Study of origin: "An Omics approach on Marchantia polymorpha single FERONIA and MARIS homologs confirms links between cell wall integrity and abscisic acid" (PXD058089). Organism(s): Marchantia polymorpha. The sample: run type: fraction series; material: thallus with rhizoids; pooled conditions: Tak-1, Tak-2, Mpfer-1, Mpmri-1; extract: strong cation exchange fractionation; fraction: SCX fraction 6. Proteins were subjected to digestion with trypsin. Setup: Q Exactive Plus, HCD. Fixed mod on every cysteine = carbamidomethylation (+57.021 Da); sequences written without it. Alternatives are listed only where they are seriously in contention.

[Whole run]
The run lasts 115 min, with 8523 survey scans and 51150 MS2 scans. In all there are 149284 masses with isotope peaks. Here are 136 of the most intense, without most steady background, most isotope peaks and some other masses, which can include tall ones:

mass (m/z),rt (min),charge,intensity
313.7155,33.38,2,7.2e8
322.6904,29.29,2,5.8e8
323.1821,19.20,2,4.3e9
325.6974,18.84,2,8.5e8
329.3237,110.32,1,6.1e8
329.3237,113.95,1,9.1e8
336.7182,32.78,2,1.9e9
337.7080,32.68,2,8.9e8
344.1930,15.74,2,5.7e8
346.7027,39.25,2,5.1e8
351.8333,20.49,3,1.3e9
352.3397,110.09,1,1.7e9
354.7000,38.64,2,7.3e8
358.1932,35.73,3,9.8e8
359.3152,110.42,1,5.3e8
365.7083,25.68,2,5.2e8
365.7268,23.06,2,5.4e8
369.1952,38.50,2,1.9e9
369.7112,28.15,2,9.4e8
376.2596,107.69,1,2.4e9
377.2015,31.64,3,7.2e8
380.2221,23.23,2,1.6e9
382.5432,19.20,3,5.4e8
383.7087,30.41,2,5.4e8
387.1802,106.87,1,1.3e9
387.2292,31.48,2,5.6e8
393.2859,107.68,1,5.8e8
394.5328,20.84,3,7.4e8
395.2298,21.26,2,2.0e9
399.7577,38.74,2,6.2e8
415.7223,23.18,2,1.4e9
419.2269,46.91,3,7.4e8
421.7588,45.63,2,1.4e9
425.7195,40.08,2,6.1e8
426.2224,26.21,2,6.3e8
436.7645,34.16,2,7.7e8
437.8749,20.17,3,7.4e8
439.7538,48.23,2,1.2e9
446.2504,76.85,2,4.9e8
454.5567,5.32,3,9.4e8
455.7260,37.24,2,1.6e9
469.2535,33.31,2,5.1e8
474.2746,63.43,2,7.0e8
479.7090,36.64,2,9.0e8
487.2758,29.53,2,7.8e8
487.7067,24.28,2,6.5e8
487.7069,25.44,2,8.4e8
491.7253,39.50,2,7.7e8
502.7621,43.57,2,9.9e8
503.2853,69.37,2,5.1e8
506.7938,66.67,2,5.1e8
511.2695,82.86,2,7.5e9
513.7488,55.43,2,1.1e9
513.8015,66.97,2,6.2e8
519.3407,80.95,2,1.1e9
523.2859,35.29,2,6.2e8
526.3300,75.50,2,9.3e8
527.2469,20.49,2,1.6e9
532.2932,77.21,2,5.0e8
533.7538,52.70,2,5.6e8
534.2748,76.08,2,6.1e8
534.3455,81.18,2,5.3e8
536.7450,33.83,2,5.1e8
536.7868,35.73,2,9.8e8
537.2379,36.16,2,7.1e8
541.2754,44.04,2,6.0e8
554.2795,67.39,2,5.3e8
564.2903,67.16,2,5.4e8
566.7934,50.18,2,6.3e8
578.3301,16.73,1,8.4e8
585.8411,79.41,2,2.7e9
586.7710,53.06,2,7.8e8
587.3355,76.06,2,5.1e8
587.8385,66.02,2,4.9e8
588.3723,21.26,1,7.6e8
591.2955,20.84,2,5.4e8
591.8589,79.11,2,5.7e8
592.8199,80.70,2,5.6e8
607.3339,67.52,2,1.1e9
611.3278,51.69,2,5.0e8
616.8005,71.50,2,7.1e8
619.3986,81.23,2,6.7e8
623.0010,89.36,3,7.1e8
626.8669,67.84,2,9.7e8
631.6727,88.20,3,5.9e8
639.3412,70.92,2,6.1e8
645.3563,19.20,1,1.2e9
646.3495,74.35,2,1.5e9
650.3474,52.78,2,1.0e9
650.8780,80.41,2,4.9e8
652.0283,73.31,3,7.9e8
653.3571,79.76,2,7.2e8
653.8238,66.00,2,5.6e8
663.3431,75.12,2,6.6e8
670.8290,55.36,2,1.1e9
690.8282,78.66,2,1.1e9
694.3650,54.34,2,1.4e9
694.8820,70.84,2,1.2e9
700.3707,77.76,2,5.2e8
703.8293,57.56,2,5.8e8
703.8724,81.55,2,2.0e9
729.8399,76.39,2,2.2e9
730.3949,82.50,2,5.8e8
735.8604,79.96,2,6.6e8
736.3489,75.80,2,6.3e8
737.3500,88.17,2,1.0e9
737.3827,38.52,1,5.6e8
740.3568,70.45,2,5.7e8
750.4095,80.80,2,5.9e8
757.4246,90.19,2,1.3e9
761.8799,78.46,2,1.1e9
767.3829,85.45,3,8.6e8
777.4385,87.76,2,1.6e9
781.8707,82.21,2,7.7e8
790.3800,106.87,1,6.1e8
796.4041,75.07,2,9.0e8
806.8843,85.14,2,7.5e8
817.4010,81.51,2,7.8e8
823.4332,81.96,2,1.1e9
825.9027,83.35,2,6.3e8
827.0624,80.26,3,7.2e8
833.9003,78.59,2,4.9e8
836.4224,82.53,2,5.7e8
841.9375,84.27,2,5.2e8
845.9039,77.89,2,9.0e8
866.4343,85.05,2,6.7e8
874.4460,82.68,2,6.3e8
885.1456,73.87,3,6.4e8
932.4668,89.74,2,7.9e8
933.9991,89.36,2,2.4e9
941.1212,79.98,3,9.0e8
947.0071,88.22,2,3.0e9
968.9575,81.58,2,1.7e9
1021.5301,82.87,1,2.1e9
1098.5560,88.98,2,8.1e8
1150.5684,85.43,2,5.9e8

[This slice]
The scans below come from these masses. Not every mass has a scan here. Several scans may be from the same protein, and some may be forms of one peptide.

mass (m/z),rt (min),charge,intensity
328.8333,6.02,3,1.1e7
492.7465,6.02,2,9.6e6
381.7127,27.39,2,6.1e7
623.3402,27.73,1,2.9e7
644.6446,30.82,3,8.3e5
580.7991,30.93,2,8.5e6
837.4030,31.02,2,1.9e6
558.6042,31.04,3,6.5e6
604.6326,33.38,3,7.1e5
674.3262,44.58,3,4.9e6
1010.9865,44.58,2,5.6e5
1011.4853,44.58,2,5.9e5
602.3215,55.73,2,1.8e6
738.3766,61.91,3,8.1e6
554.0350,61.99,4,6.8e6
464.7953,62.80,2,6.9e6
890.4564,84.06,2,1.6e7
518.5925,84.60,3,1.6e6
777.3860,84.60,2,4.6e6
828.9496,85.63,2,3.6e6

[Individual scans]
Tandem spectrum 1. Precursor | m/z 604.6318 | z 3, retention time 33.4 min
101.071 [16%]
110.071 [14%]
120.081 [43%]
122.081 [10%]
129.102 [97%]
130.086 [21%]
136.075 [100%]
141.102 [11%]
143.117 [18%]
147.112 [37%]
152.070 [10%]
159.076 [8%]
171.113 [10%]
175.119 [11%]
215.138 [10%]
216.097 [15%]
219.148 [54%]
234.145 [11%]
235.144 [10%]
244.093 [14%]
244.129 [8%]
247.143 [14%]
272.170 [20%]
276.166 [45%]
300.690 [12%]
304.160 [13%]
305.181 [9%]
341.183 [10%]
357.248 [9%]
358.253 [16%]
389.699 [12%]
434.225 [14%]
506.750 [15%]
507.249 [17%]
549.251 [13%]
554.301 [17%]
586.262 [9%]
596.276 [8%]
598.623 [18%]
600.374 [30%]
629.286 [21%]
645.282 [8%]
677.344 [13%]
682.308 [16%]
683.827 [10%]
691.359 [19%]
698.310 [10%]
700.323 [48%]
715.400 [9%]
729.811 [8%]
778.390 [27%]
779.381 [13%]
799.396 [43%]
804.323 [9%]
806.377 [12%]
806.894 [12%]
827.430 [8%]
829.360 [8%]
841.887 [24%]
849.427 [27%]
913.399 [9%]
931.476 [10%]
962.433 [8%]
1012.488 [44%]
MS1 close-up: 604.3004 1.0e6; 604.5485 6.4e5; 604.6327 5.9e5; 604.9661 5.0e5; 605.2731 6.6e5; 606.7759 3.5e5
Peaks accounted for: nothing assigned
Peptide matches: no reliable match

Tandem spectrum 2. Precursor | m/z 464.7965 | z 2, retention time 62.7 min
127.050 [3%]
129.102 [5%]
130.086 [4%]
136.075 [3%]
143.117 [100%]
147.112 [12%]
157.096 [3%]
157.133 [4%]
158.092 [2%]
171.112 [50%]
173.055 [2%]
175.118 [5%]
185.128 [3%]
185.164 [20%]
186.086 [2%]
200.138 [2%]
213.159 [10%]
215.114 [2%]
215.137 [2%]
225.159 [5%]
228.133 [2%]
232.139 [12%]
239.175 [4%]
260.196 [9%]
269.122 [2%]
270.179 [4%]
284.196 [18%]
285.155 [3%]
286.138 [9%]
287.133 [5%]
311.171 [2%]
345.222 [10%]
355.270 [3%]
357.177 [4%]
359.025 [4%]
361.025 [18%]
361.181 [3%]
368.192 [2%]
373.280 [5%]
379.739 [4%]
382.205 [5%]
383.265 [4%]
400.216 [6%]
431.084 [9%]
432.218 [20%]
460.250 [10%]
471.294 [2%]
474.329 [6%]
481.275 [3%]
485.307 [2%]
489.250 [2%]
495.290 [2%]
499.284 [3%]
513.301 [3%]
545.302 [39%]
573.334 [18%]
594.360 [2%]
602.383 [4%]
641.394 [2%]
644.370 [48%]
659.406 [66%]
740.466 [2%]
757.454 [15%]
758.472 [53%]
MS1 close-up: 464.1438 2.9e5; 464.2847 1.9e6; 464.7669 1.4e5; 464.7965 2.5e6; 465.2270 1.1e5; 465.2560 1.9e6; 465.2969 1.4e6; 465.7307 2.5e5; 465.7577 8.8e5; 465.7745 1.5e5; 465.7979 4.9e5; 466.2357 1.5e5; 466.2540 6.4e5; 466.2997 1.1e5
Peaks accounted for: y1 +K at 147.112; y2 +L at 260.196; y3 +L at 373.280; y4 +T at 474.329; y5 +Q at 602.383; y6 +G at 659.406; y7 +V at 758.472; y7^2 at 379.739; b2 +GL at 171.112; b3 +V at 270.179; y1-H2O at 129.102; y1-NH3 at 130.086; y3-H2O at 355.270; y6-H2O at 641.394; y7-H2O at 740.466; a2 at 143.117; internal VG at 157.096; internal GQ-CO at 158.092; internal LV-CO at 185.164; internal GQ at 186.086; internal LV at 213.159; internal TL at 215.137; internal GQT-H2O at 269.122; internal VGQ at 285.155; internal GQT at 287.133; internal GQTL at 400.216
Peptide matches:
1. GLVGQTLLK, probability 0.99
From: 2Fe-2S ferredoxin-type domain-containing protein (AXG93_2189s1160, A0A176WT78)
Likely also present: GDLAIDIGR/2 at m/z 465.26, with b2 at 173.055; y1 at 175.118; y2 at 232.139; b3 at 286.138; y3 at 345.222; b4 at 357.177; y4 at 460.250; y5 at 573.334; y6 at 644.370; y7 at 757.454

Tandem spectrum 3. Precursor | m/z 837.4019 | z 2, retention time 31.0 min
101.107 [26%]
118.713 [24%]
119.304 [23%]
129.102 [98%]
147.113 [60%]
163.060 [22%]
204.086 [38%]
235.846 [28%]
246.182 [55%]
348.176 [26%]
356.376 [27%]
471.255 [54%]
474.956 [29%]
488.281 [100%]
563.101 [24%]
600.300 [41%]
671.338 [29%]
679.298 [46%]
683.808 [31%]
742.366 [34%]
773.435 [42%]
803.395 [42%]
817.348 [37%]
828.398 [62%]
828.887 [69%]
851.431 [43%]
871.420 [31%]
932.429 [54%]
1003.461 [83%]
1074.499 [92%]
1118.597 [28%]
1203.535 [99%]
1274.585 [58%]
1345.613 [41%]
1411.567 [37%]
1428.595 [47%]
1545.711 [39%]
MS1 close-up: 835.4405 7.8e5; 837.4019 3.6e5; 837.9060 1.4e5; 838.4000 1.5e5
Peaks accounted for: y1 +K at 147.113; y2 +V at 246.182; y5 +NGA at 488.281; y8 +EAD at 803.395; y9 +E at 932.429; y10 +A at 1003.461; y11 +A at 1074.499; y12 +E at 1203.535; y13 +A at 1274.585; y14 +A at 1345.613; y16 +AE at 1545.711; b5 at 471.255; b6 +E at 600.300; b7 +A at 671.338; b8 +A at 742.366; b9 +E at 871.420; b14^2 at 679.298; b15 +A at 1428.595; y1-H2O at 129.102; a1 at 101.107; parent-H2O^2 at 828.398; parent-NH3^2 at 828.887
Peptide matches:
1. KAEAAEAAEEADNGAVK, probability 0.99
From: Nop domain-containing protein (AXG93_3105s1200, A0A176WKQ4)

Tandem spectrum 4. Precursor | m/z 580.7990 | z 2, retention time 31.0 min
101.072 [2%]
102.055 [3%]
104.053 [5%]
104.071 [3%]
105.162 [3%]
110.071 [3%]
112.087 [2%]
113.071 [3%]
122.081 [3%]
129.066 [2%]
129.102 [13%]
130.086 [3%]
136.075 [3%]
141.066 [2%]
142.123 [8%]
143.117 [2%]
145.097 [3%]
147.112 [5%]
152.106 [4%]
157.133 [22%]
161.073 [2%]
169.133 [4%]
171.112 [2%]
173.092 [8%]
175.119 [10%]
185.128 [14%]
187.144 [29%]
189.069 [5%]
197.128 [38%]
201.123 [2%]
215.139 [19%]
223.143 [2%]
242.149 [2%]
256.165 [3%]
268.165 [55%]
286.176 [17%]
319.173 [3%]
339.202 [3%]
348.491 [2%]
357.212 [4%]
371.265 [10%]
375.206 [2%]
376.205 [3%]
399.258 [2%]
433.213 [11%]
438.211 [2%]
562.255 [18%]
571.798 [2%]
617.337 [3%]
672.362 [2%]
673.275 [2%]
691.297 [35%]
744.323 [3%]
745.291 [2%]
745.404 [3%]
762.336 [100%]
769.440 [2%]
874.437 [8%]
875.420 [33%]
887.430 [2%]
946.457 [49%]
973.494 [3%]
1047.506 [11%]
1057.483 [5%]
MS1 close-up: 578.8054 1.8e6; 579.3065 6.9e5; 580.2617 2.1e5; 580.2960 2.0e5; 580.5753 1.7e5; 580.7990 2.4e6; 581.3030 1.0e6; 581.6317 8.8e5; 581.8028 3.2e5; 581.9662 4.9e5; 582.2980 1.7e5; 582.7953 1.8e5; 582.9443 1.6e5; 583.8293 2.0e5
Peaks accounted for: y1 +R at 175.119; y3 +GS at 319.173; y4 +N at 433.213; y5 +E at 562.255; y6 +E at 691.297; y7 +A at 762.336; y8 +I at 875.420; y8^2 at 438.211; y9 +A at 946.457; y10 +T at 1047.506; b2 +LT at 215.139; b3 +A at 286.176; b4 +I at 399.258; y7-H2O at 744.323; b2-H2O at 197.128; b3-H2O at 268.165; a2 at 187.144; a4 at 371.265; parent-H2O^2 at 571.798; internal TA-CO at 145.097; internal AI-CO at 157.133; internal TA at 173.092; internal AI at 185.128; internal AIA at 256.165; internal TAIA at 357.212; Imm-E at 102.055; Imm-R-NH3 at 112.087
Peptide matches:
1. LTAIAEENGSR, probability 0.99
From: 2Fe-2S ferredoxin-type domain-containing protein (AXG93_2189s1160, A0A176WT78)

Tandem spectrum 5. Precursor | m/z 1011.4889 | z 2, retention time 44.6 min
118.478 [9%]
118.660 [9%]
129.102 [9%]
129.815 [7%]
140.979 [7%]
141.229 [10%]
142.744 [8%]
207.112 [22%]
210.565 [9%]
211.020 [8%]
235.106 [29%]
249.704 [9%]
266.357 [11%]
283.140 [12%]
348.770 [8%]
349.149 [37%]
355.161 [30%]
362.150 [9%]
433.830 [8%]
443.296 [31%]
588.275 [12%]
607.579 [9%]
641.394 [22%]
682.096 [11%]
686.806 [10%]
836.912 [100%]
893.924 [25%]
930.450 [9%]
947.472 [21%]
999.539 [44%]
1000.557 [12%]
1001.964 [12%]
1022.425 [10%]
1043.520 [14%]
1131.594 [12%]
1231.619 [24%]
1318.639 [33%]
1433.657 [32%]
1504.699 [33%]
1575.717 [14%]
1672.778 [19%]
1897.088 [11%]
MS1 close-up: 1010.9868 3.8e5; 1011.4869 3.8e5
Peaks accounted for: y4 at 443.296; y6 +PT at 641.394; y10 at 999.539; y12 +TM at 1231.619; y17^2 at 836.912; y18^2 +N at 893.924; b2 +AY at 235.106; b3 +N at 349.149; b6 +PAA at 588.275; b10 at 1022.425; y1-H2O at 129.102; a2 at 207.112; parent-H2O^2 at 1001.964; internal NPA at 283.140; internal PAAD at 355.161
Peptide matches:
1. AYNPAADSTMGAETPTPAKK with an M+1 precursor, probability 0.90
From: Nop domain-containing protein (AXG93_3105s1200, A0A176WKQ4)

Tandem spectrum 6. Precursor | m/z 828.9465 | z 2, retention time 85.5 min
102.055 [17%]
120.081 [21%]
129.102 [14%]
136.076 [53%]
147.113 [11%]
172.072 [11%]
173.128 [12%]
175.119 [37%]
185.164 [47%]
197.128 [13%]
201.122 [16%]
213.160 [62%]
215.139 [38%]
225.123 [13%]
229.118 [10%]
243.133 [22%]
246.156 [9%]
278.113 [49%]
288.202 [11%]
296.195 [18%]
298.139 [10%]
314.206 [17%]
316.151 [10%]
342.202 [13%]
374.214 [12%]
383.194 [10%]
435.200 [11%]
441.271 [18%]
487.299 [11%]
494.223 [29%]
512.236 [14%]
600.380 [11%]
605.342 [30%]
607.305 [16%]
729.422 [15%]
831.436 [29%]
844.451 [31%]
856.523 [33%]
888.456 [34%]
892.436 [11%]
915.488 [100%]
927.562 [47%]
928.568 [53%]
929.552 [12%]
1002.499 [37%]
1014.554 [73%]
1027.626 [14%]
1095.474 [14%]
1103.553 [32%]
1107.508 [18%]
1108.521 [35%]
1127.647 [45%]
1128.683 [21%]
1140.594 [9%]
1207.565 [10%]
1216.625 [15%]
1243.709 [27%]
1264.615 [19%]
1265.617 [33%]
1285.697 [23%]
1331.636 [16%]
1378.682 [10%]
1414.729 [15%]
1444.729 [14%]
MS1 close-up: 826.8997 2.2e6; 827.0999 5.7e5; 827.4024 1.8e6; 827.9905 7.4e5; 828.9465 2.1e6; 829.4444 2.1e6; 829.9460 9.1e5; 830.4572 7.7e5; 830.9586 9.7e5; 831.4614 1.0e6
Peaks accounted for: y1 +R at 175.119; y2 +A at 246.156; y3 +Q at 374.214; y4 +I at 487.299; y5 +I at 600.380; y6 +E at 729.422; y7 +D at 844.451; y8 +A at 915.488; y9 +V at 1014.554; y10 +L at 1127.647; y12 +GT at 1285.697; b2 +EL at 243.133; b2-H2O at 225.123; b5-H2O at 512.236; a1 at 102.055; a2 at 215.139; internal TLV-H2O at 296.195; internal TLV at 314.206
Peptide matches:
1. ELEGTLVADEIIQAR, probability 0.99
From: SET domain-containing protein (Mp_7g08420, A0AAF6BXE5)

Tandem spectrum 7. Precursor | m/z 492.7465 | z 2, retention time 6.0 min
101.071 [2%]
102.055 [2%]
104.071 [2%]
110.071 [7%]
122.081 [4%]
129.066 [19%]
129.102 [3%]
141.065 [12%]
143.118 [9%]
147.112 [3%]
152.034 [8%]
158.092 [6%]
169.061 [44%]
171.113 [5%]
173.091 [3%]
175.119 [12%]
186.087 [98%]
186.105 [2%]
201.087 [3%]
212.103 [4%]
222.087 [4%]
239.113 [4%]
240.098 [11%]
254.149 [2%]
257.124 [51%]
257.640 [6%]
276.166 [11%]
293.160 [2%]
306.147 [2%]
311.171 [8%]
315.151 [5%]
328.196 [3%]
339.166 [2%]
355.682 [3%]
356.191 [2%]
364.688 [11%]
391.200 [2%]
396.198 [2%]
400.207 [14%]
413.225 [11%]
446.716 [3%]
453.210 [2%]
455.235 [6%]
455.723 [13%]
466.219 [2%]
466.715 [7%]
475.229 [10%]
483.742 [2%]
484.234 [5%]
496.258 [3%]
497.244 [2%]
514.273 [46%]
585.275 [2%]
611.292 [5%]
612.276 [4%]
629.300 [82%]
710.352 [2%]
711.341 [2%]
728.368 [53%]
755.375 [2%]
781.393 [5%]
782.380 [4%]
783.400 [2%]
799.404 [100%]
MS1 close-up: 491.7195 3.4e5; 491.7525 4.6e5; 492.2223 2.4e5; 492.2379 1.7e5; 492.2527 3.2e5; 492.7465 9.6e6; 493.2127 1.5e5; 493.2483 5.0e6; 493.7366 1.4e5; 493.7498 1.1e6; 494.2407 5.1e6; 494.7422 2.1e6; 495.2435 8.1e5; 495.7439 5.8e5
Peaks accounted for: y1 +R at 175.119; y2 +T at 276.166; y3 +H at 413.225; y4 +T at 514.273; y4^2 at 257.640; y5 +D at 629.300; y5^2 at 315.151; y6 +V at 728.368; y6^2 at 364.688; y7 +A at 799.404; y7^2 at 400.207; b2 +GQ at 186.087; b3 +A at 257.124; b4 +V at 356.191; y3-NH3 at 396.198; y4-H2O at 496.258; y4-NH3 at 497.244; y5-H2O at 611.292; y5-NH3 at 612.276; y5-H2O^2 at 306.147; y6-H2O at 710.352; y6-NH3 at 711.341; y6-H2O^2 at 355.682; y7-H2O at 781.393; y7-NH3 at 782.380; y7-H2O^2 at 391.200; y8-H2O^2 at 455.235; y8-NH3^2 at 455.723; b2-NH3 at 169.061; b3-H2O at 239.113; b3-NH3 at 240.098; b4-NH3 at 339.166; b5-H2O at 453.210; a2 at 158.092; a4 at 328.196; parent-H2O^2 at 483.742; parent-NH3^2 at 484.234; internal AV-CO at 143.118; internal AV at 171.113; Imm-Q at 101.071; Imm-H at 110.071
Peptide matches:
1. GQAVDTHTR, probability 0.99
From: 2Fe-2S ferredoxin-type domain-containing protein (AXG93_2189s1160, A0A176WT78)

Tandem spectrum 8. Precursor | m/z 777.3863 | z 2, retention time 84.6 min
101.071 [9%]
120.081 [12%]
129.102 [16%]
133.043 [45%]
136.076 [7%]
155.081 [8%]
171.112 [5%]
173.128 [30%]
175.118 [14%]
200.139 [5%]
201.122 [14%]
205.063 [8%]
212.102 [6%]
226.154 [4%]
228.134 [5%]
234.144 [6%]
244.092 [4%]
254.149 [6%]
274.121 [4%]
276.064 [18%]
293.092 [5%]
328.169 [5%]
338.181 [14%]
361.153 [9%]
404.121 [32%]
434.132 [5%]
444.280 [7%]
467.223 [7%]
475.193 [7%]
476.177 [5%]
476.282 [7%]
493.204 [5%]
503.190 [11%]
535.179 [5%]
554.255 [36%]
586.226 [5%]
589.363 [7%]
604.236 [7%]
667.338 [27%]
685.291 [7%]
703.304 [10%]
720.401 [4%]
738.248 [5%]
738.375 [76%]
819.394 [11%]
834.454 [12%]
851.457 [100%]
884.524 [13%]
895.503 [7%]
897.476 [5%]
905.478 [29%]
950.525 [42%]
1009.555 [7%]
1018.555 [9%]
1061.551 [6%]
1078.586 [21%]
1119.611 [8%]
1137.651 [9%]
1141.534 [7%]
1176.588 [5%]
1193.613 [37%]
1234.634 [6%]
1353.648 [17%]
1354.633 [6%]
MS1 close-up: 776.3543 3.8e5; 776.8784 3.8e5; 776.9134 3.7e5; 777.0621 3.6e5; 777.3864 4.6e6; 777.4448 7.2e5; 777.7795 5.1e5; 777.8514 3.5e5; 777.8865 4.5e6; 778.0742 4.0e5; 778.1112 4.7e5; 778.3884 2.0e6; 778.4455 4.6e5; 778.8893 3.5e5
Peaks accounted for: y1 +R at 175.118; y2 +Y at 338.181; y3 +E at 467.223; y4 +S at 554.255; y5 +L at 667.338; y6 +A at 738.375; y7 +I at 851.457; y8 +V at 950.525; y9 +Q at 1078.586; y10 +D at 1193.613; y11 +C at 1353.648; b2 +SL at 201.122; b3 +C at 361.153; b4 +D at 476.177; b5 +Q at 604.236; b6 +V at 703.304; y9-NH3 at 1061.551; y10-NH3 at 1176.588; b5-H2O at 586.226; b6-H2O at 685.291; a2 at 173.128; internal QV-CO at 200.139; internal QV at 228.134; internal DQ at 244.092; internal LC at 274.121; internal CD at 276.064; internal CDQ at 404.121; internal CDQV at 503.190; Imm-Q at 101.071; Imm-C(cam) at 133.043; Imm-Y at 136.076
Peptide matches:
1. SLCDQVIALSEYR, probability 0.99
From: Nop domain-containing protein (AXG93_3105s1200, A0A176WKQ4)
Likely also present: M[+15.9949]GNDTIANMITSIR/2 at m/z 776.88, with b2 at 205.063; b4 at 434.132; y4 at 476.282; b5 at 535.179; y5 at 589.363; y6 at 720.401; y8 at 905.478; y10 at 1119.611; y11 at 1234.634

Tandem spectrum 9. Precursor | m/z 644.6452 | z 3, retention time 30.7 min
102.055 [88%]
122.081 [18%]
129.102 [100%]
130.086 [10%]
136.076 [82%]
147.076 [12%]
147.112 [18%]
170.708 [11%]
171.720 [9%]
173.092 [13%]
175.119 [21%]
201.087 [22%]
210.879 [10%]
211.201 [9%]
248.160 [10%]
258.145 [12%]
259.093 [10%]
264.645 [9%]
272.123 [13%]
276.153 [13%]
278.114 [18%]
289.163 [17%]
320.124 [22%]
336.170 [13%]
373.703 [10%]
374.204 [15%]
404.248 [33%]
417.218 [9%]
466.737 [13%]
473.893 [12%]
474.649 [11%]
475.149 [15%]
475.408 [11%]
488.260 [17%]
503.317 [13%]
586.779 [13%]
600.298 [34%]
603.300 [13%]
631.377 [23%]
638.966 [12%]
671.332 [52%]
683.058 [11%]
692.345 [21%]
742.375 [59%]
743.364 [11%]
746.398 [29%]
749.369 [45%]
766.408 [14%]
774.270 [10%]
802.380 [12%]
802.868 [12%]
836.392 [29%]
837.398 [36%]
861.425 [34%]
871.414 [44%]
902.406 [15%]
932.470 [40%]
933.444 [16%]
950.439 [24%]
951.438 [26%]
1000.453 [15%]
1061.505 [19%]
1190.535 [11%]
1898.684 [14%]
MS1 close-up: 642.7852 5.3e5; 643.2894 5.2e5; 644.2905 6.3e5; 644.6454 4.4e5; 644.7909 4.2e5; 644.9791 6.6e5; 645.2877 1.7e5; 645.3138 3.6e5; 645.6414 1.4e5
Relative to scan 3, the neutral mass is about 258.12 Da heavier. The peaks in common include scan 3's b6, b7, b8, b9 and y1. Shifted by that mass: that scan's y5 to 746.398 (y7 here), y8 to 1061.505 (y10 here), y9 to 1190.535 (y11 here).
Peaks accounted for: y1 +K at 147.112; y2 +E at 276.153; y3 +K at 404.248; y4 +V at 503.317; y6 +GA at 631.377; y7 +N[+0.9840] at 746.398; y7^2 at 373.703; y8 +D at 861.425; y9 +A at 932.470; y9^2 at 466.737; y10 +E at 1061.505; y11 +E at 1190.535; y16^2 at 802.380; y18^2 +AE at 902.406; b6 at 600.298; b7 +A at 671.332; b7^2 at 336.170; b8 +A at 742.375; b9 +E at 871.414; b10 +E at 1000.453; y1-H2O at 129.102; y1-NH3 at 130.086; y2-H2O at 258.145; y11-H2O^2 at 586.779; parent-NH3^3 at 638.966; internal AEA at 272.123; Imm-E at 102.055
Peptide matches:
1. KAEAAEAAEEADN[+0.9840]GAVKEK, probability 0.99
From: Nop domain-containing protein (AXG93_3105s1200, A0A176WKQ4)

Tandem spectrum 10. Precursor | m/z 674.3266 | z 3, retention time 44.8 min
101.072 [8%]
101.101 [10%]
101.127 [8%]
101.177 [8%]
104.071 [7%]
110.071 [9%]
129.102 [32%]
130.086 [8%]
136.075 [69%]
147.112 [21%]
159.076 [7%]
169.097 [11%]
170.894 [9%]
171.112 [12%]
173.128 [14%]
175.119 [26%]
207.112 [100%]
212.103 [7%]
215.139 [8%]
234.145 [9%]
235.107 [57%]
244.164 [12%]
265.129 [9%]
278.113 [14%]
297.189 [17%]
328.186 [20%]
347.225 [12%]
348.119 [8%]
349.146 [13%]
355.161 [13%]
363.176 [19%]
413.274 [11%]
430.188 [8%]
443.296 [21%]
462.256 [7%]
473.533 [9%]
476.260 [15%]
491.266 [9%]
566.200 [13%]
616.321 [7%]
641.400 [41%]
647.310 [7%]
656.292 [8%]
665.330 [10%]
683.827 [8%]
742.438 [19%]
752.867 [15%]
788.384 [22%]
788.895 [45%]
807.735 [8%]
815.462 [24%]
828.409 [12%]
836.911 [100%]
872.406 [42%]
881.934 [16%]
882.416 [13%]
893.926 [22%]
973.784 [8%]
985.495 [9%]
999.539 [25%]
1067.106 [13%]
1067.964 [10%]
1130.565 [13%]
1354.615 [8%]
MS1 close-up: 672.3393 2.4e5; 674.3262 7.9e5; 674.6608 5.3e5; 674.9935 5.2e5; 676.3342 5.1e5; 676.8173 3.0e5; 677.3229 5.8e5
Peaks accounted for: y1 +K at 147.112; y4 +PAK at 443.296; y6 +PT at 641.400; y7 +T at 742.438; y10 +GAE at 999.539; y11 +M at 1130.565; y12^2 +T at 616.321; y15^2 +ADS at 752.867; y16^2 +A at 788.384; y17^2 +P at 836.911; y18^2 +N at 893.926; b2 +AY at 235.107; b3 +N at 349.146; y1-H2O at 129.102; y1-NH3 at 130.086; y10-H2O^2 at 491.266; y17-NH3^2 at 828.409; a2 at 207.112; internal PA at 169.097; internal NP at 212.103; internal YN at 278.113; internal PAK at 297.189; internal PAAD at 355.161; Imm-Y at 136.075
Peptide matches:
1. AYNPAADSTMGAETPTPAKK, probability 0.99
From: Nop domain-containing protein (AXG93_3105s1200, A0A176WKQ4)

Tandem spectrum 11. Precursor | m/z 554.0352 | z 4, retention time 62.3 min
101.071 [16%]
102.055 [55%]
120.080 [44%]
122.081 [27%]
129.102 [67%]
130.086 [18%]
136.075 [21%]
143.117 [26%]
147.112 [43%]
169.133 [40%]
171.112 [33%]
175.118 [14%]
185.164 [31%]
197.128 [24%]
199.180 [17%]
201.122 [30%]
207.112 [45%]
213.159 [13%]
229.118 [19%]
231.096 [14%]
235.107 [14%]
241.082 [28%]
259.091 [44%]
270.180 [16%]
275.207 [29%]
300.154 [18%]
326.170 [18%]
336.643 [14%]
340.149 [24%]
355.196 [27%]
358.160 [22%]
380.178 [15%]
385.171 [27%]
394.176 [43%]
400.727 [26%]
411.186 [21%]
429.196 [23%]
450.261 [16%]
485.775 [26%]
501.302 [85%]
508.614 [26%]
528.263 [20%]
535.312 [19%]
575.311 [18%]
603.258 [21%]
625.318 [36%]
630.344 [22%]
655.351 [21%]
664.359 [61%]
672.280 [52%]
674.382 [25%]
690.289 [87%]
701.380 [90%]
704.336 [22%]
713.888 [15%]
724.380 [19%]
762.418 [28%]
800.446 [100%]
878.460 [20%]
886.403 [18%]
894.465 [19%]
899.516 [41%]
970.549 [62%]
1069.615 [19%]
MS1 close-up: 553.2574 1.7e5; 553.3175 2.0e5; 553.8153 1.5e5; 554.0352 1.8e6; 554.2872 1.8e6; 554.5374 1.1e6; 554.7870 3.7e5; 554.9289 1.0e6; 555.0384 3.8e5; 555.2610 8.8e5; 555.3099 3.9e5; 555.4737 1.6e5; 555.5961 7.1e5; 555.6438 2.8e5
Peaks accounted for: y1 +K at 147.112; y2 +K at 275.207; y4 +PE at 501.302; y5 +E at 630.344; y6 +A at 701.380; y7 +V at 800.446; y7^2 at 400.727; y8 +V at 899.516; y8^2 at 450.261; y9 +A at 970.549; y9^2 at 485.775; y10 +V at 1069.615; y10^2 at 535.312; y12^2 +EE at 664.359; y13^2 +V at 713.888; y14^2 +P at 762.418; y14^3 at 508.614; b5 at 603.258; b6 +S at 690.289; b7^2 +P at 394.176; b8 +V at 886.403; y1-H2O at 129.102; y1-NH3 at 130.086; y12-H2O^2 at 655.351; b6-H2O at 672.280; b6-H2O^2 at 336.643; b7-H2O^2 at 385.171; internal VA-CO at 143.117; internal PV-CO at 169.133; internal VA at 171.112; internal PV at 197.128; internal VE-CO at 201.122; internal VE at 229.118; internal EE-CO at 231.096; internal EE-H2O at 241.082; internal EE at 259.091; internal VAV at 270.180; internal EVA at 300.154; internal PVE at 326.170; internal VEE-H2O at 340.149; internal PEK at 355.196; internal VEE at 358.160; internal EEVA at 429.196; internal PVEEVA at 625.318; Imm-E at 102.055
Peptide matches:
1. SKEEESPVEEVAVVAEPEKK, probability 0.99
From: Nop domain-containing protein (AXG93_3105s1200, A0A176WKQ4)

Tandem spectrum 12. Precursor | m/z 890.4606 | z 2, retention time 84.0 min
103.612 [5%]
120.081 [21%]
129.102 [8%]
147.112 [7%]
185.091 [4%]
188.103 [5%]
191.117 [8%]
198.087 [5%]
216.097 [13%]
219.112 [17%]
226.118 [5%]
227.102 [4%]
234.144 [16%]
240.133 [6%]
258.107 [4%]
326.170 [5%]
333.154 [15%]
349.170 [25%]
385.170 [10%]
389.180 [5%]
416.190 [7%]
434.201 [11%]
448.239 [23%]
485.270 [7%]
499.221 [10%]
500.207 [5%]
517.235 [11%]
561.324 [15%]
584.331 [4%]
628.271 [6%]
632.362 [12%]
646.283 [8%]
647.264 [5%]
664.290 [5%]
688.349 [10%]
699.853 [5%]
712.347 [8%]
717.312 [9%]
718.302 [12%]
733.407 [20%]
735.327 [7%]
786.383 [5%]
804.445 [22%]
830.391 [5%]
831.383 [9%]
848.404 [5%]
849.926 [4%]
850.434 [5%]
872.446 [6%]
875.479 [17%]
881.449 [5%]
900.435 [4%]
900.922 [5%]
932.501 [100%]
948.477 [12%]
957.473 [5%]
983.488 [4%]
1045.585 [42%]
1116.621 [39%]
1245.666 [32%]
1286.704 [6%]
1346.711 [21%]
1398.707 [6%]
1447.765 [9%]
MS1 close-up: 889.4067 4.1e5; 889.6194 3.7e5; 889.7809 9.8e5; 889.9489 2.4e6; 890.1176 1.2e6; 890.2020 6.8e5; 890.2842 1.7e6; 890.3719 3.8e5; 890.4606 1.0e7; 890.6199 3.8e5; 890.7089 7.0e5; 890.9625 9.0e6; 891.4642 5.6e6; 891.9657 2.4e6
Peaks accounted for: y1 +K at 147.112; y2 +S at 234.144; y3 +D at 349.170; y4 +V at 448.239; y5 +L at 561.324; y6 +A at 632.362; y7 +T at 733.407; y8 +A at 804.445; y9 +A at 875.479; y10 +G at 932.501; y11 +L at 1045.585; y12 +A at 1116.621; y13 +E at 1245.666; y14 +T at 1346.711; y15 +T at 1447.765; b2 +FA at 219.112; b3 +N at 333.154; b4 +T at 434.201; b6 +TE at 664.290; b7 +A at 735.327; b8 +L at 848.404; y1-H2O at 129.102; b4-H2O at 416.190; b5-H2O at 517.235; b6-H2O at 646.283; b6-NH3 at 647.264; b7-H2O at 717.312; b7-NH3 at 718.302; b8-NH3 at 831.383; a2 at 191.117; parent-H2O^2 at 881.449; internal NT-CO at 188.103; internal NT-H2O at 198.087; internal NT at 216.097; Imm-F at 120.081
Peptide matches:
1. FANTTEALGAATALVDSK, probability 0.99
From: Nop domain-containing protein (AXG93_3105s1200, A0A176WKQ4)

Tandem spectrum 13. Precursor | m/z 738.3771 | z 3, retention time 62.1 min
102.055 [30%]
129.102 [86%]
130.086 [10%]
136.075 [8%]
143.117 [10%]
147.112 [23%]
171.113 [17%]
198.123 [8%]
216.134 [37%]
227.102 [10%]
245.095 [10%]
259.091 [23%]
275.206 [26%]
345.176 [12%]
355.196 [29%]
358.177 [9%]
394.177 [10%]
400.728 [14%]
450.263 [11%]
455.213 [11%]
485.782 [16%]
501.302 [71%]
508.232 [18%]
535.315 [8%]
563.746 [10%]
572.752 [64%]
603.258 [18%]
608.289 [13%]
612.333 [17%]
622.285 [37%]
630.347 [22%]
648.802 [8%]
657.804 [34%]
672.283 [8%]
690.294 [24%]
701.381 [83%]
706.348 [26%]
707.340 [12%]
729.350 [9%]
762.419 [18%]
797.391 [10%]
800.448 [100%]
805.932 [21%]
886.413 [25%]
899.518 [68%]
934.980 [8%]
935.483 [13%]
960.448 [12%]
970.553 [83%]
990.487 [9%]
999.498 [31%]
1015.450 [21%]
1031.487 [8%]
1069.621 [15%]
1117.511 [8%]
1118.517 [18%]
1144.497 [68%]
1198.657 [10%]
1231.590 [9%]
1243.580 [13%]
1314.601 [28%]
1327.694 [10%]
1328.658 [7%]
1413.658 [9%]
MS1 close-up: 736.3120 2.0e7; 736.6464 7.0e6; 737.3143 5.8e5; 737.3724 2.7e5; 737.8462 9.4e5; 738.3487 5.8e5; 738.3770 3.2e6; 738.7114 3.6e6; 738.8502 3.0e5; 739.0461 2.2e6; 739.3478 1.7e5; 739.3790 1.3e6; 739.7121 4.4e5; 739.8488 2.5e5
The same neutral mass as scan 11, in a different charge state and at about the same time. Shared peaks include scan 11's y7^2, y8, y8^2, y9, y9^2, y10, y10^2 and y14^2.
Peaks accounted for: y1 +K at 147.112; y2 +K at 275.206; y4 +PE at 501.302; y5 +E at 630.347; y6 +A at 701.381; y7 +V at 800.448; y7^2 at 400.728; y8 +V at 899.518; y8^2 at 450.263; y9 +A at 970.553; y9^2 at 485.782; y10 +V at 1069.621; y10^2 at 535.315; y11 +E at 1198.657; y12 +E at 1327.694; y14^2 +PV at 762.419; y15^2 +S at 805.932; y17^2 +EE at 934.980; y18^2 +E at 999.498; b2 +SK at 216.134; b3 +E at 345.176; b5 +EE at 603.258; b6 +S at 690.294; b7^2 +P at 394.177; b8 +V at 886.413; b9 +E at 1015.450; b9^2 at 508.232; b10 +E at 1144.497; b10^2 at 572.752; b11^2 +V at 622.285; b12 +A at 1314.601; b12^2 at 657.804; b13 +V at 1413.658; b13^2 at 707.340; y1-H2O at 129.102; y1-NH3 at 130.086; y5-H2O at 612.333; y18-H2O^2 at 990.487; b2-H2O at 198.123; b6-H2O at 672.283; b10-H2O^2 at 563.746; b12-H2O^2 at 648.802; internal VA-CO at 143.117; internal VA at 171.113; internal EP at 227.102; internal EE at 259.091; internal PEK at 355.196; internal PVEE at 455.213; Imm-E at 102.055; y17^2 isotope at 935.483
Peptide matches:
1. SKEEESPVEEVAVVAEPEKK, probability 0.99
From: Nop domain-containing protein (AXG93_3105s1200, A0A176WKQ4)

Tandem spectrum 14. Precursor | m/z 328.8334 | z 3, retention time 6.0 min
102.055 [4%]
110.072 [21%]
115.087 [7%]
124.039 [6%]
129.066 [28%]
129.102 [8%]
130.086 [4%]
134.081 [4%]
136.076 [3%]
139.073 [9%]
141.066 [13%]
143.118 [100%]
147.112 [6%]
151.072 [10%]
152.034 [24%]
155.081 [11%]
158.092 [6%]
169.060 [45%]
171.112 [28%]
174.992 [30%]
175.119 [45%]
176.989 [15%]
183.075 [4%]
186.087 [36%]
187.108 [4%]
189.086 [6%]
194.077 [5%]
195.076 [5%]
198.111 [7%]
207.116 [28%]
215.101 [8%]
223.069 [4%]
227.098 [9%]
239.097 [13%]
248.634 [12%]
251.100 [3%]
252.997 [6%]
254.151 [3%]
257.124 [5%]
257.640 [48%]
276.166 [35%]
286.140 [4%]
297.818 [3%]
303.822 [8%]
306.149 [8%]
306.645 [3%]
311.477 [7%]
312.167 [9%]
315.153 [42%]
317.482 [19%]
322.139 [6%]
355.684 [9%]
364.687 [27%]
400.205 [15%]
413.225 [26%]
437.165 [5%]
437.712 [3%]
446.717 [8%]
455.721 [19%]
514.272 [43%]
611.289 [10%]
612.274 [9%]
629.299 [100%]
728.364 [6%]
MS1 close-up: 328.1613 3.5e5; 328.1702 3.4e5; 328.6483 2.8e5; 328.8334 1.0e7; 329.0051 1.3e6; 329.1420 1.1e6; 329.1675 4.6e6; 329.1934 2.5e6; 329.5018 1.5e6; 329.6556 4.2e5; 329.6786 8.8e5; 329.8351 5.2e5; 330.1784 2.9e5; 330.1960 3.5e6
The same neutral mass as scan 7, in a different charge state and at about the same time. The peaks in common include scan 7's y3, y4, y4^2, y5, y5^2, y6, y6^2 and y7^2.
Peaks accounted for: y1 +R at 175.119; y2 +T at 276.166; y3 +H at 413.225; y3^2 at 207.116; y4 +T at 514.272; y4^2 at 257.640; y5 +D at 629.299; y5^2 at 315.153; y6 +V at 728.364; y6^2 at 364.687; y7^2 +A at 400.205; b2 +GQ at 186.087; b3 +A at 257.124; y3-H2O^2 at 198.111; y4-H2O^2 at 248.634; y5-H2O at 611.289; y5-NH3 at 612.274; y5-H2O^2 at 306.149; y6-H2O^2 at 355.684; y8-NH3^2 at 455.721; b2-NH3 at 169.060; a2 at 158.092; internal AV-CO at 143.118; internal AV at 171.112; internal VD-CO at 187.108; internal VD at 215.101; internal AVD at 286.140; Imm-H at 110.072
Peptide matches:
1. GQAVDTHTR, probability 0.99
From: 2Fe-2S ferredoxin-type domain-containing protein (AXG93_2189s1160, A0A176WT78)

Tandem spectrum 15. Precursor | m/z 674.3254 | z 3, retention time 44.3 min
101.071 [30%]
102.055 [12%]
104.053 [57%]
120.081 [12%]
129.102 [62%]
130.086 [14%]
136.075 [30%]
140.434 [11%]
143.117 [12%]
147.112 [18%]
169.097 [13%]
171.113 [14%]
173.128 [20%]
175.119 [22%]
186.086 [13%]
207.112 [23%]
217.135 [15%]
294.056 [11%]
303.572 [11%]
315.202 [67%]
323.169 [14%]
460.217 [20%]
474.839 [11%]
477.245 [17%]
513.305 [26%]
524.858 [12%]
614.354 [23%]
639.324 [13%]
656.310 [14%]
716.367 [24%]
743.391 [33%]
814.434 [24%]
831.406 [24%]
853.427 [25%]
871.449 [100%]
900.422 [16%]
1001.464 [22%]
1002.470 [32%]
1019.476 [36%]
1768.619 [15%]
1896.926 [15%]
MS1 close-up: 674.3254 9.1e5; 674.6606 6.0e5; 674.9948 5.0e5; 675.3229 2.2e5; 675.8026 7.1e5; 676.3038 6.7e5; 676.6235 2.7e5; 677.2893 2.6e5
Peaks accounted for: y1 +K at 147.112; y3 +PA at 315.202; y5 +PT at 513.305; y6 +T at 614.354; y7 +E at 743.391; y8 +A at 814.434; y9 +G at 871.449; b4 at 477.245; b6^2 +PA at 323.169; b7 +A at 716.367; b8 +D at 831.406; b10 +ST at 1019.476; y1-H2O at 129.102; y1-NH3 at 130.086; y9-H2O at 853.427; b4-NH3 at 460.217; b9-H2O at 900.422; b10-H2O at 1001.464; b10-NH3 at 1002.470; internal PA at 169.097; Imm-E at 102.055; Imm-M at 104.053; Imm-Y at 136.075
Peptide matches:
1. KAYNPAADSTMGAETPTPAK, probability 0.99
From: Nop domain-containing protein (AXG93_3105s1200, A0A176WKQ4)

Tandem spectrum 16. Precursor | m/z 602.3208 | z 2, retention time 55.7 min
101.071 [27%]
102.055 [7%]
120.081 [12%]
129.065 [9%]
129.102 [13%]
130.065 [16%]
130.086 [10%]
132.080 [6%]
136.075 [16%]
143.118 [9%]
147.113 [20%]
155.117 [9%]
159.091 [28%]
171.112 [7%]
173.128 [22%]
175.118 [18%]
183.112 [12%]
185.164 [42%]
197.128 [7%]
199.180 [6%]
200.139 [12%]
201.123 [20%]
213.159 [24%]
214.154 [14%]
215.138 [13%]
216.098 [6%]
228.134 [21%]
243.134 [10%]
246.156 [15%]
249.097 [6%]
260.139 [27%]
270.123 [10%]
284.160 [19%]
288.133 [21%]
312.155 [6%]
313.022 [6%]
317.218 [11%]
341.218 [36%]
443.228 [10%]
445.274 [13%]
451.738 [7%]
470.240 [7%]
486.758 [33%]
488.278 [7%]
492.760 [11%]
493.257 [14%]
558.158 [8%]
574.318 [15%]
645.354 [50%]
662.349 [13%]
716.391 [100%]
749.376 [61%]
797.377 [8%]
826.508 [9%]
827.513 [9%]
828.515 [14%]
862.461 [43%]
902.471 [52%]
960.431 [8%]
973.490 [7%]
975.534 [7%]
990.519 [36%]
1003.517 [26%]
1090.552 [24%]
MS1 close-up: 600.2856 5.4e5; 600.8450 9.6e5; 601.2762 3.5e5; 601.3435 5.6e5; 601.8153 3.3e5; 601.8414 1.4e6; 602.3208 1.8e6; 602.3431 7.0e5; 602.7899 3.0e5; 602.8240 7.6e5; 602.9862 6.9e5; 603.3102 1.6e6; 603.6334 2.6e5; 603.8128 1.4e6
Peaks accounted for: y1 +K at 147.113; y3 +GI at 317.218; y4 +Q at 445.274; y5 +E at 574.318; y6 +A at 645.354; y7 +A at 716.391; y8 +W at 902.471; y8^2 at 451.738; y9 +T at 1003.517; y10 +S at 1090.552; b2 +LS at 201.123; y1-H2O at 129.102; y1-NH3 at 130.086; y8-NH3^2 at 443.228; y9-H2O^2 at 493.257; b2-H2O at 183.112; b3-H2O at 284.160; b4-H2O at 470.240; a2 at 173.128; Imm-Q at 101.071; Imm-E at 102.055; Imm-W at 159.091
Peptide matches:
1. LSTWAAEQGIK, probability 0.99
From: SET domain-containing protein (Mp_7g08420, A0AAF6BXE5)
Likely also present: IVQISSSIEAR/2 at m/z 601.84, with y1 at 175.118; b2 at 213.159; y2 at 246.156; b3 at 341.218; y4 at 488.278; y6 at 662.349; y7 at 749.376; y8 at 862.461; y9 at 990.519

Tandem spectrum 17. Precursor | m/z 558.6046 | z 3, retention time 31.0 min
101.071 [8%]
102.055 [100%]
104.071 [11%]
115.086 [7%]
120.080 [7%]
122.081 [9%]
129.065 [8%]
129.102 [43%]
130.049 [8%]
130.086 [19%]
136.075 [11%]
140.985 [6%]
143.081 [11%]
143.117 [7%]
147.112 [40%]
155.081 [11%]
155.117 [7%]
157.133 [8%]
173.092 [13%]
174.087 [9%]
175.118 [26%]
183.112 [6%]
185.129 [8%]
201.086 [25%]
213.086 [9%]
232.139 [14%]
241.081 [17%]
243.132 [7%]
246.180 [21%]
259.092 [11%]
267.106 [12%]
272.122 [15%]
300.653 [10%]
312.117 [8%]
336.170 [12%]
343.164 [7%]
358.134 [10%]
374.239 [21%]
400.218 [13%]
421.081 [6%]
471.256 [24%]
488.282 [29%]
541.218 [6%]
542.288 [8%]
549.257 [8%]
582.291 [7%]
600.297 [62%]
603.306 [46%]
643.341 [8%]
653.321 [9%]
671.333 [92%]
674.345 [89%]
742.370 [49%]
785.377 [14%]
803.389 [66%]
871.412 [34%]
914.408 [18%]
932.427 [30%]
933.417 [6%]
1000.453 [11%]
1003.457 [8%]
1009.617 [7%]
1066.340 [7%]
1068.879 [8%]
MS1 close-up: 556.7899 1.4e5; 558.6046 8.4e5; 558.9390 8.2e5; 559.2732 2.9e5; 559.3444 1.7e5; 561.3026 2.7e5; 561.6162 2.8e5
The same neutral mass as scan 3, in a different charge state and at about the same time. Recurring here: that scan's b8, b9, y1, y2, y5, y8, y9 and y10.
Peaks accounted for: y1 +K at 147.112; y2 +V at 246.180; y4 +GA at 374.239; y5 +N at 488.282; y6 +D at 603.306; y7 +A at 674.345; y8 +E at 803.389; y9 +E at 932.427; y10 +A at 1003.457; b4 at 400.218; b5 +A at 471.256; b6 +E at 600.297; b6^2 at 300.653; b7 +A at 671.333; b7^2 at 336.170; b8 +A at 742.370; b9 +E at 871.412; b10 +E at 1000.453; y1-H2O at 129.102; y1-NH3 at 130.086; y8-H2O at 785.377; y9-H2O at 914.408; b2-NH3 at 183.112; b6-H2O at 582.291; b7-H2O at 653.321; a7 at 643.341; internal GA-CO at 101.071; internal AA-CO at 115.086; internal GA at 129.065; internal AA at 143.081; internal AE-CO at 173.092; internal AE at 201.086; internal EE-H2O at 241.081; internal EE at 259.092; internal AEA at 272.122; internal ADNG at 358.134; Imm-E at 102.055
Peptide matches:
1. KAEAAEAAEEADNGAVK, probability 0.99
From: Nop domain-containing protein (AXG93_3105s1200, A0A176WKQ4)

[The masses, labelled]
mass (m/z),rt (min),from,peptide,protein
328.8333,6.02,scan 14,GQAVDTHTR,2Fe-2S ferredoxin-type domain-containing protein (A0A176WT78)
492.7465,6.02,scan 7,GQAVDTHTR,2Fe-2S ferredoxin-type domain-containing protein (A0A176WT78)
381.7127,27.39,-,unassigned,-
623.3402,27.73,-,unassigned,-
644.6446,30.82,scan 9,KAEAAEAAEEADN[+0.9840]GAVKEK,Nop domain-containing protein (A0A176WKQ4)
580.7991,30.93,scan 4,LTAIAEENGSR,2Fe-2S ferredoxin-type domain-containing protein (A0A176WT78)
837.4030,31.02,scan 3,KAEAAEAAEEADNGAVK,Nop domain-containing protein (A0A176WKQ4)
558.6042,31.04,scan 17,KAEAAEAAEEADNGAVK,Nop domain-containing protein (A0A176WKQ4)
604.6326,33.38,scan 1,unassigned,-
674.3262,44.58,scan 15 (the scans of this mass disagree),KAYNPAADSTMGAETPTPAK,Nop domain-containing protein (A0A176WKQ4)
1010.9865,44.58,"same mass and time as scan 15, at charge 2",KAYNPAADSTMGAETPTPAK,Nop domain-containing protein (A0A176WKQ4)
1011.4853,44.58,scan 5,AYNPAADSTMGAETPTPAKK with an M+1 precursor,Nop domain-containing protein (A0A176WKQ4)
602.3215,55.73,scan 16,LSTWAAEQGIK,SET domain-containing protein (A0AAF6BXE5)
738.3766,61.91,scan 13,SKEEESPVEEVAVVAEPEKK,Nop domain-containing protein (A0A176WKQ4)
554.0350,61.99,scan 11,SKEEESPVEEVAVVAEPEKK,Nop domain-containing protein (A0A176WKQ4)
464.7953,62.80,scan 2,GLVGQTLLK,2Fe-2S ferredoxin-type domain-containing protein (A0A176WT78)
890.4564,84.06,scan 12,FANTTEALGAATALVDSK,Nop domain-containing protein (A0A176WKQ4)
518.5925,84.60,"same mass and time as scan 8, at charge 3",SLCDQVIALSEYR,Nop domain-containing protein (A0A176WKQ4)
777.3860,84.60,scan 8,SLCDQVIALSEYR,Nop domain-containing protein (A0A176WKQ4)
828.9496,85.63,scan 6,ELEGTLVADEIIQAR,SET domain-containing protein (A0AAF6BXE5)

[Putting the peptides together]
- Scans 2, 4, 7 and 14: 3 peptides of 2Fe-2S ferredoxin-type domain-containing protein (AXG93_2189s1160, A0A176WT78). These scans cover residues 39-49, 54-62 and 117-125 of its 171 residues.
- Scans 3, 5, 8, 9, 10, 11, 12, 13, 15 and 17: 7 peptides of Nop domain-containing protein (AXG93_3105s1200, A0A176WKQ4). These scans cover residues 148-165, 352-364, 531-551, 556-575 and 606-624 of its 634 residues.
- Scans 6 and 16: 2 peptides of SET domain-containing protein (Mp_7g08420, A0AAF6BXE5). These scans cover residues 163-173 and 274-288 of its 551 residues.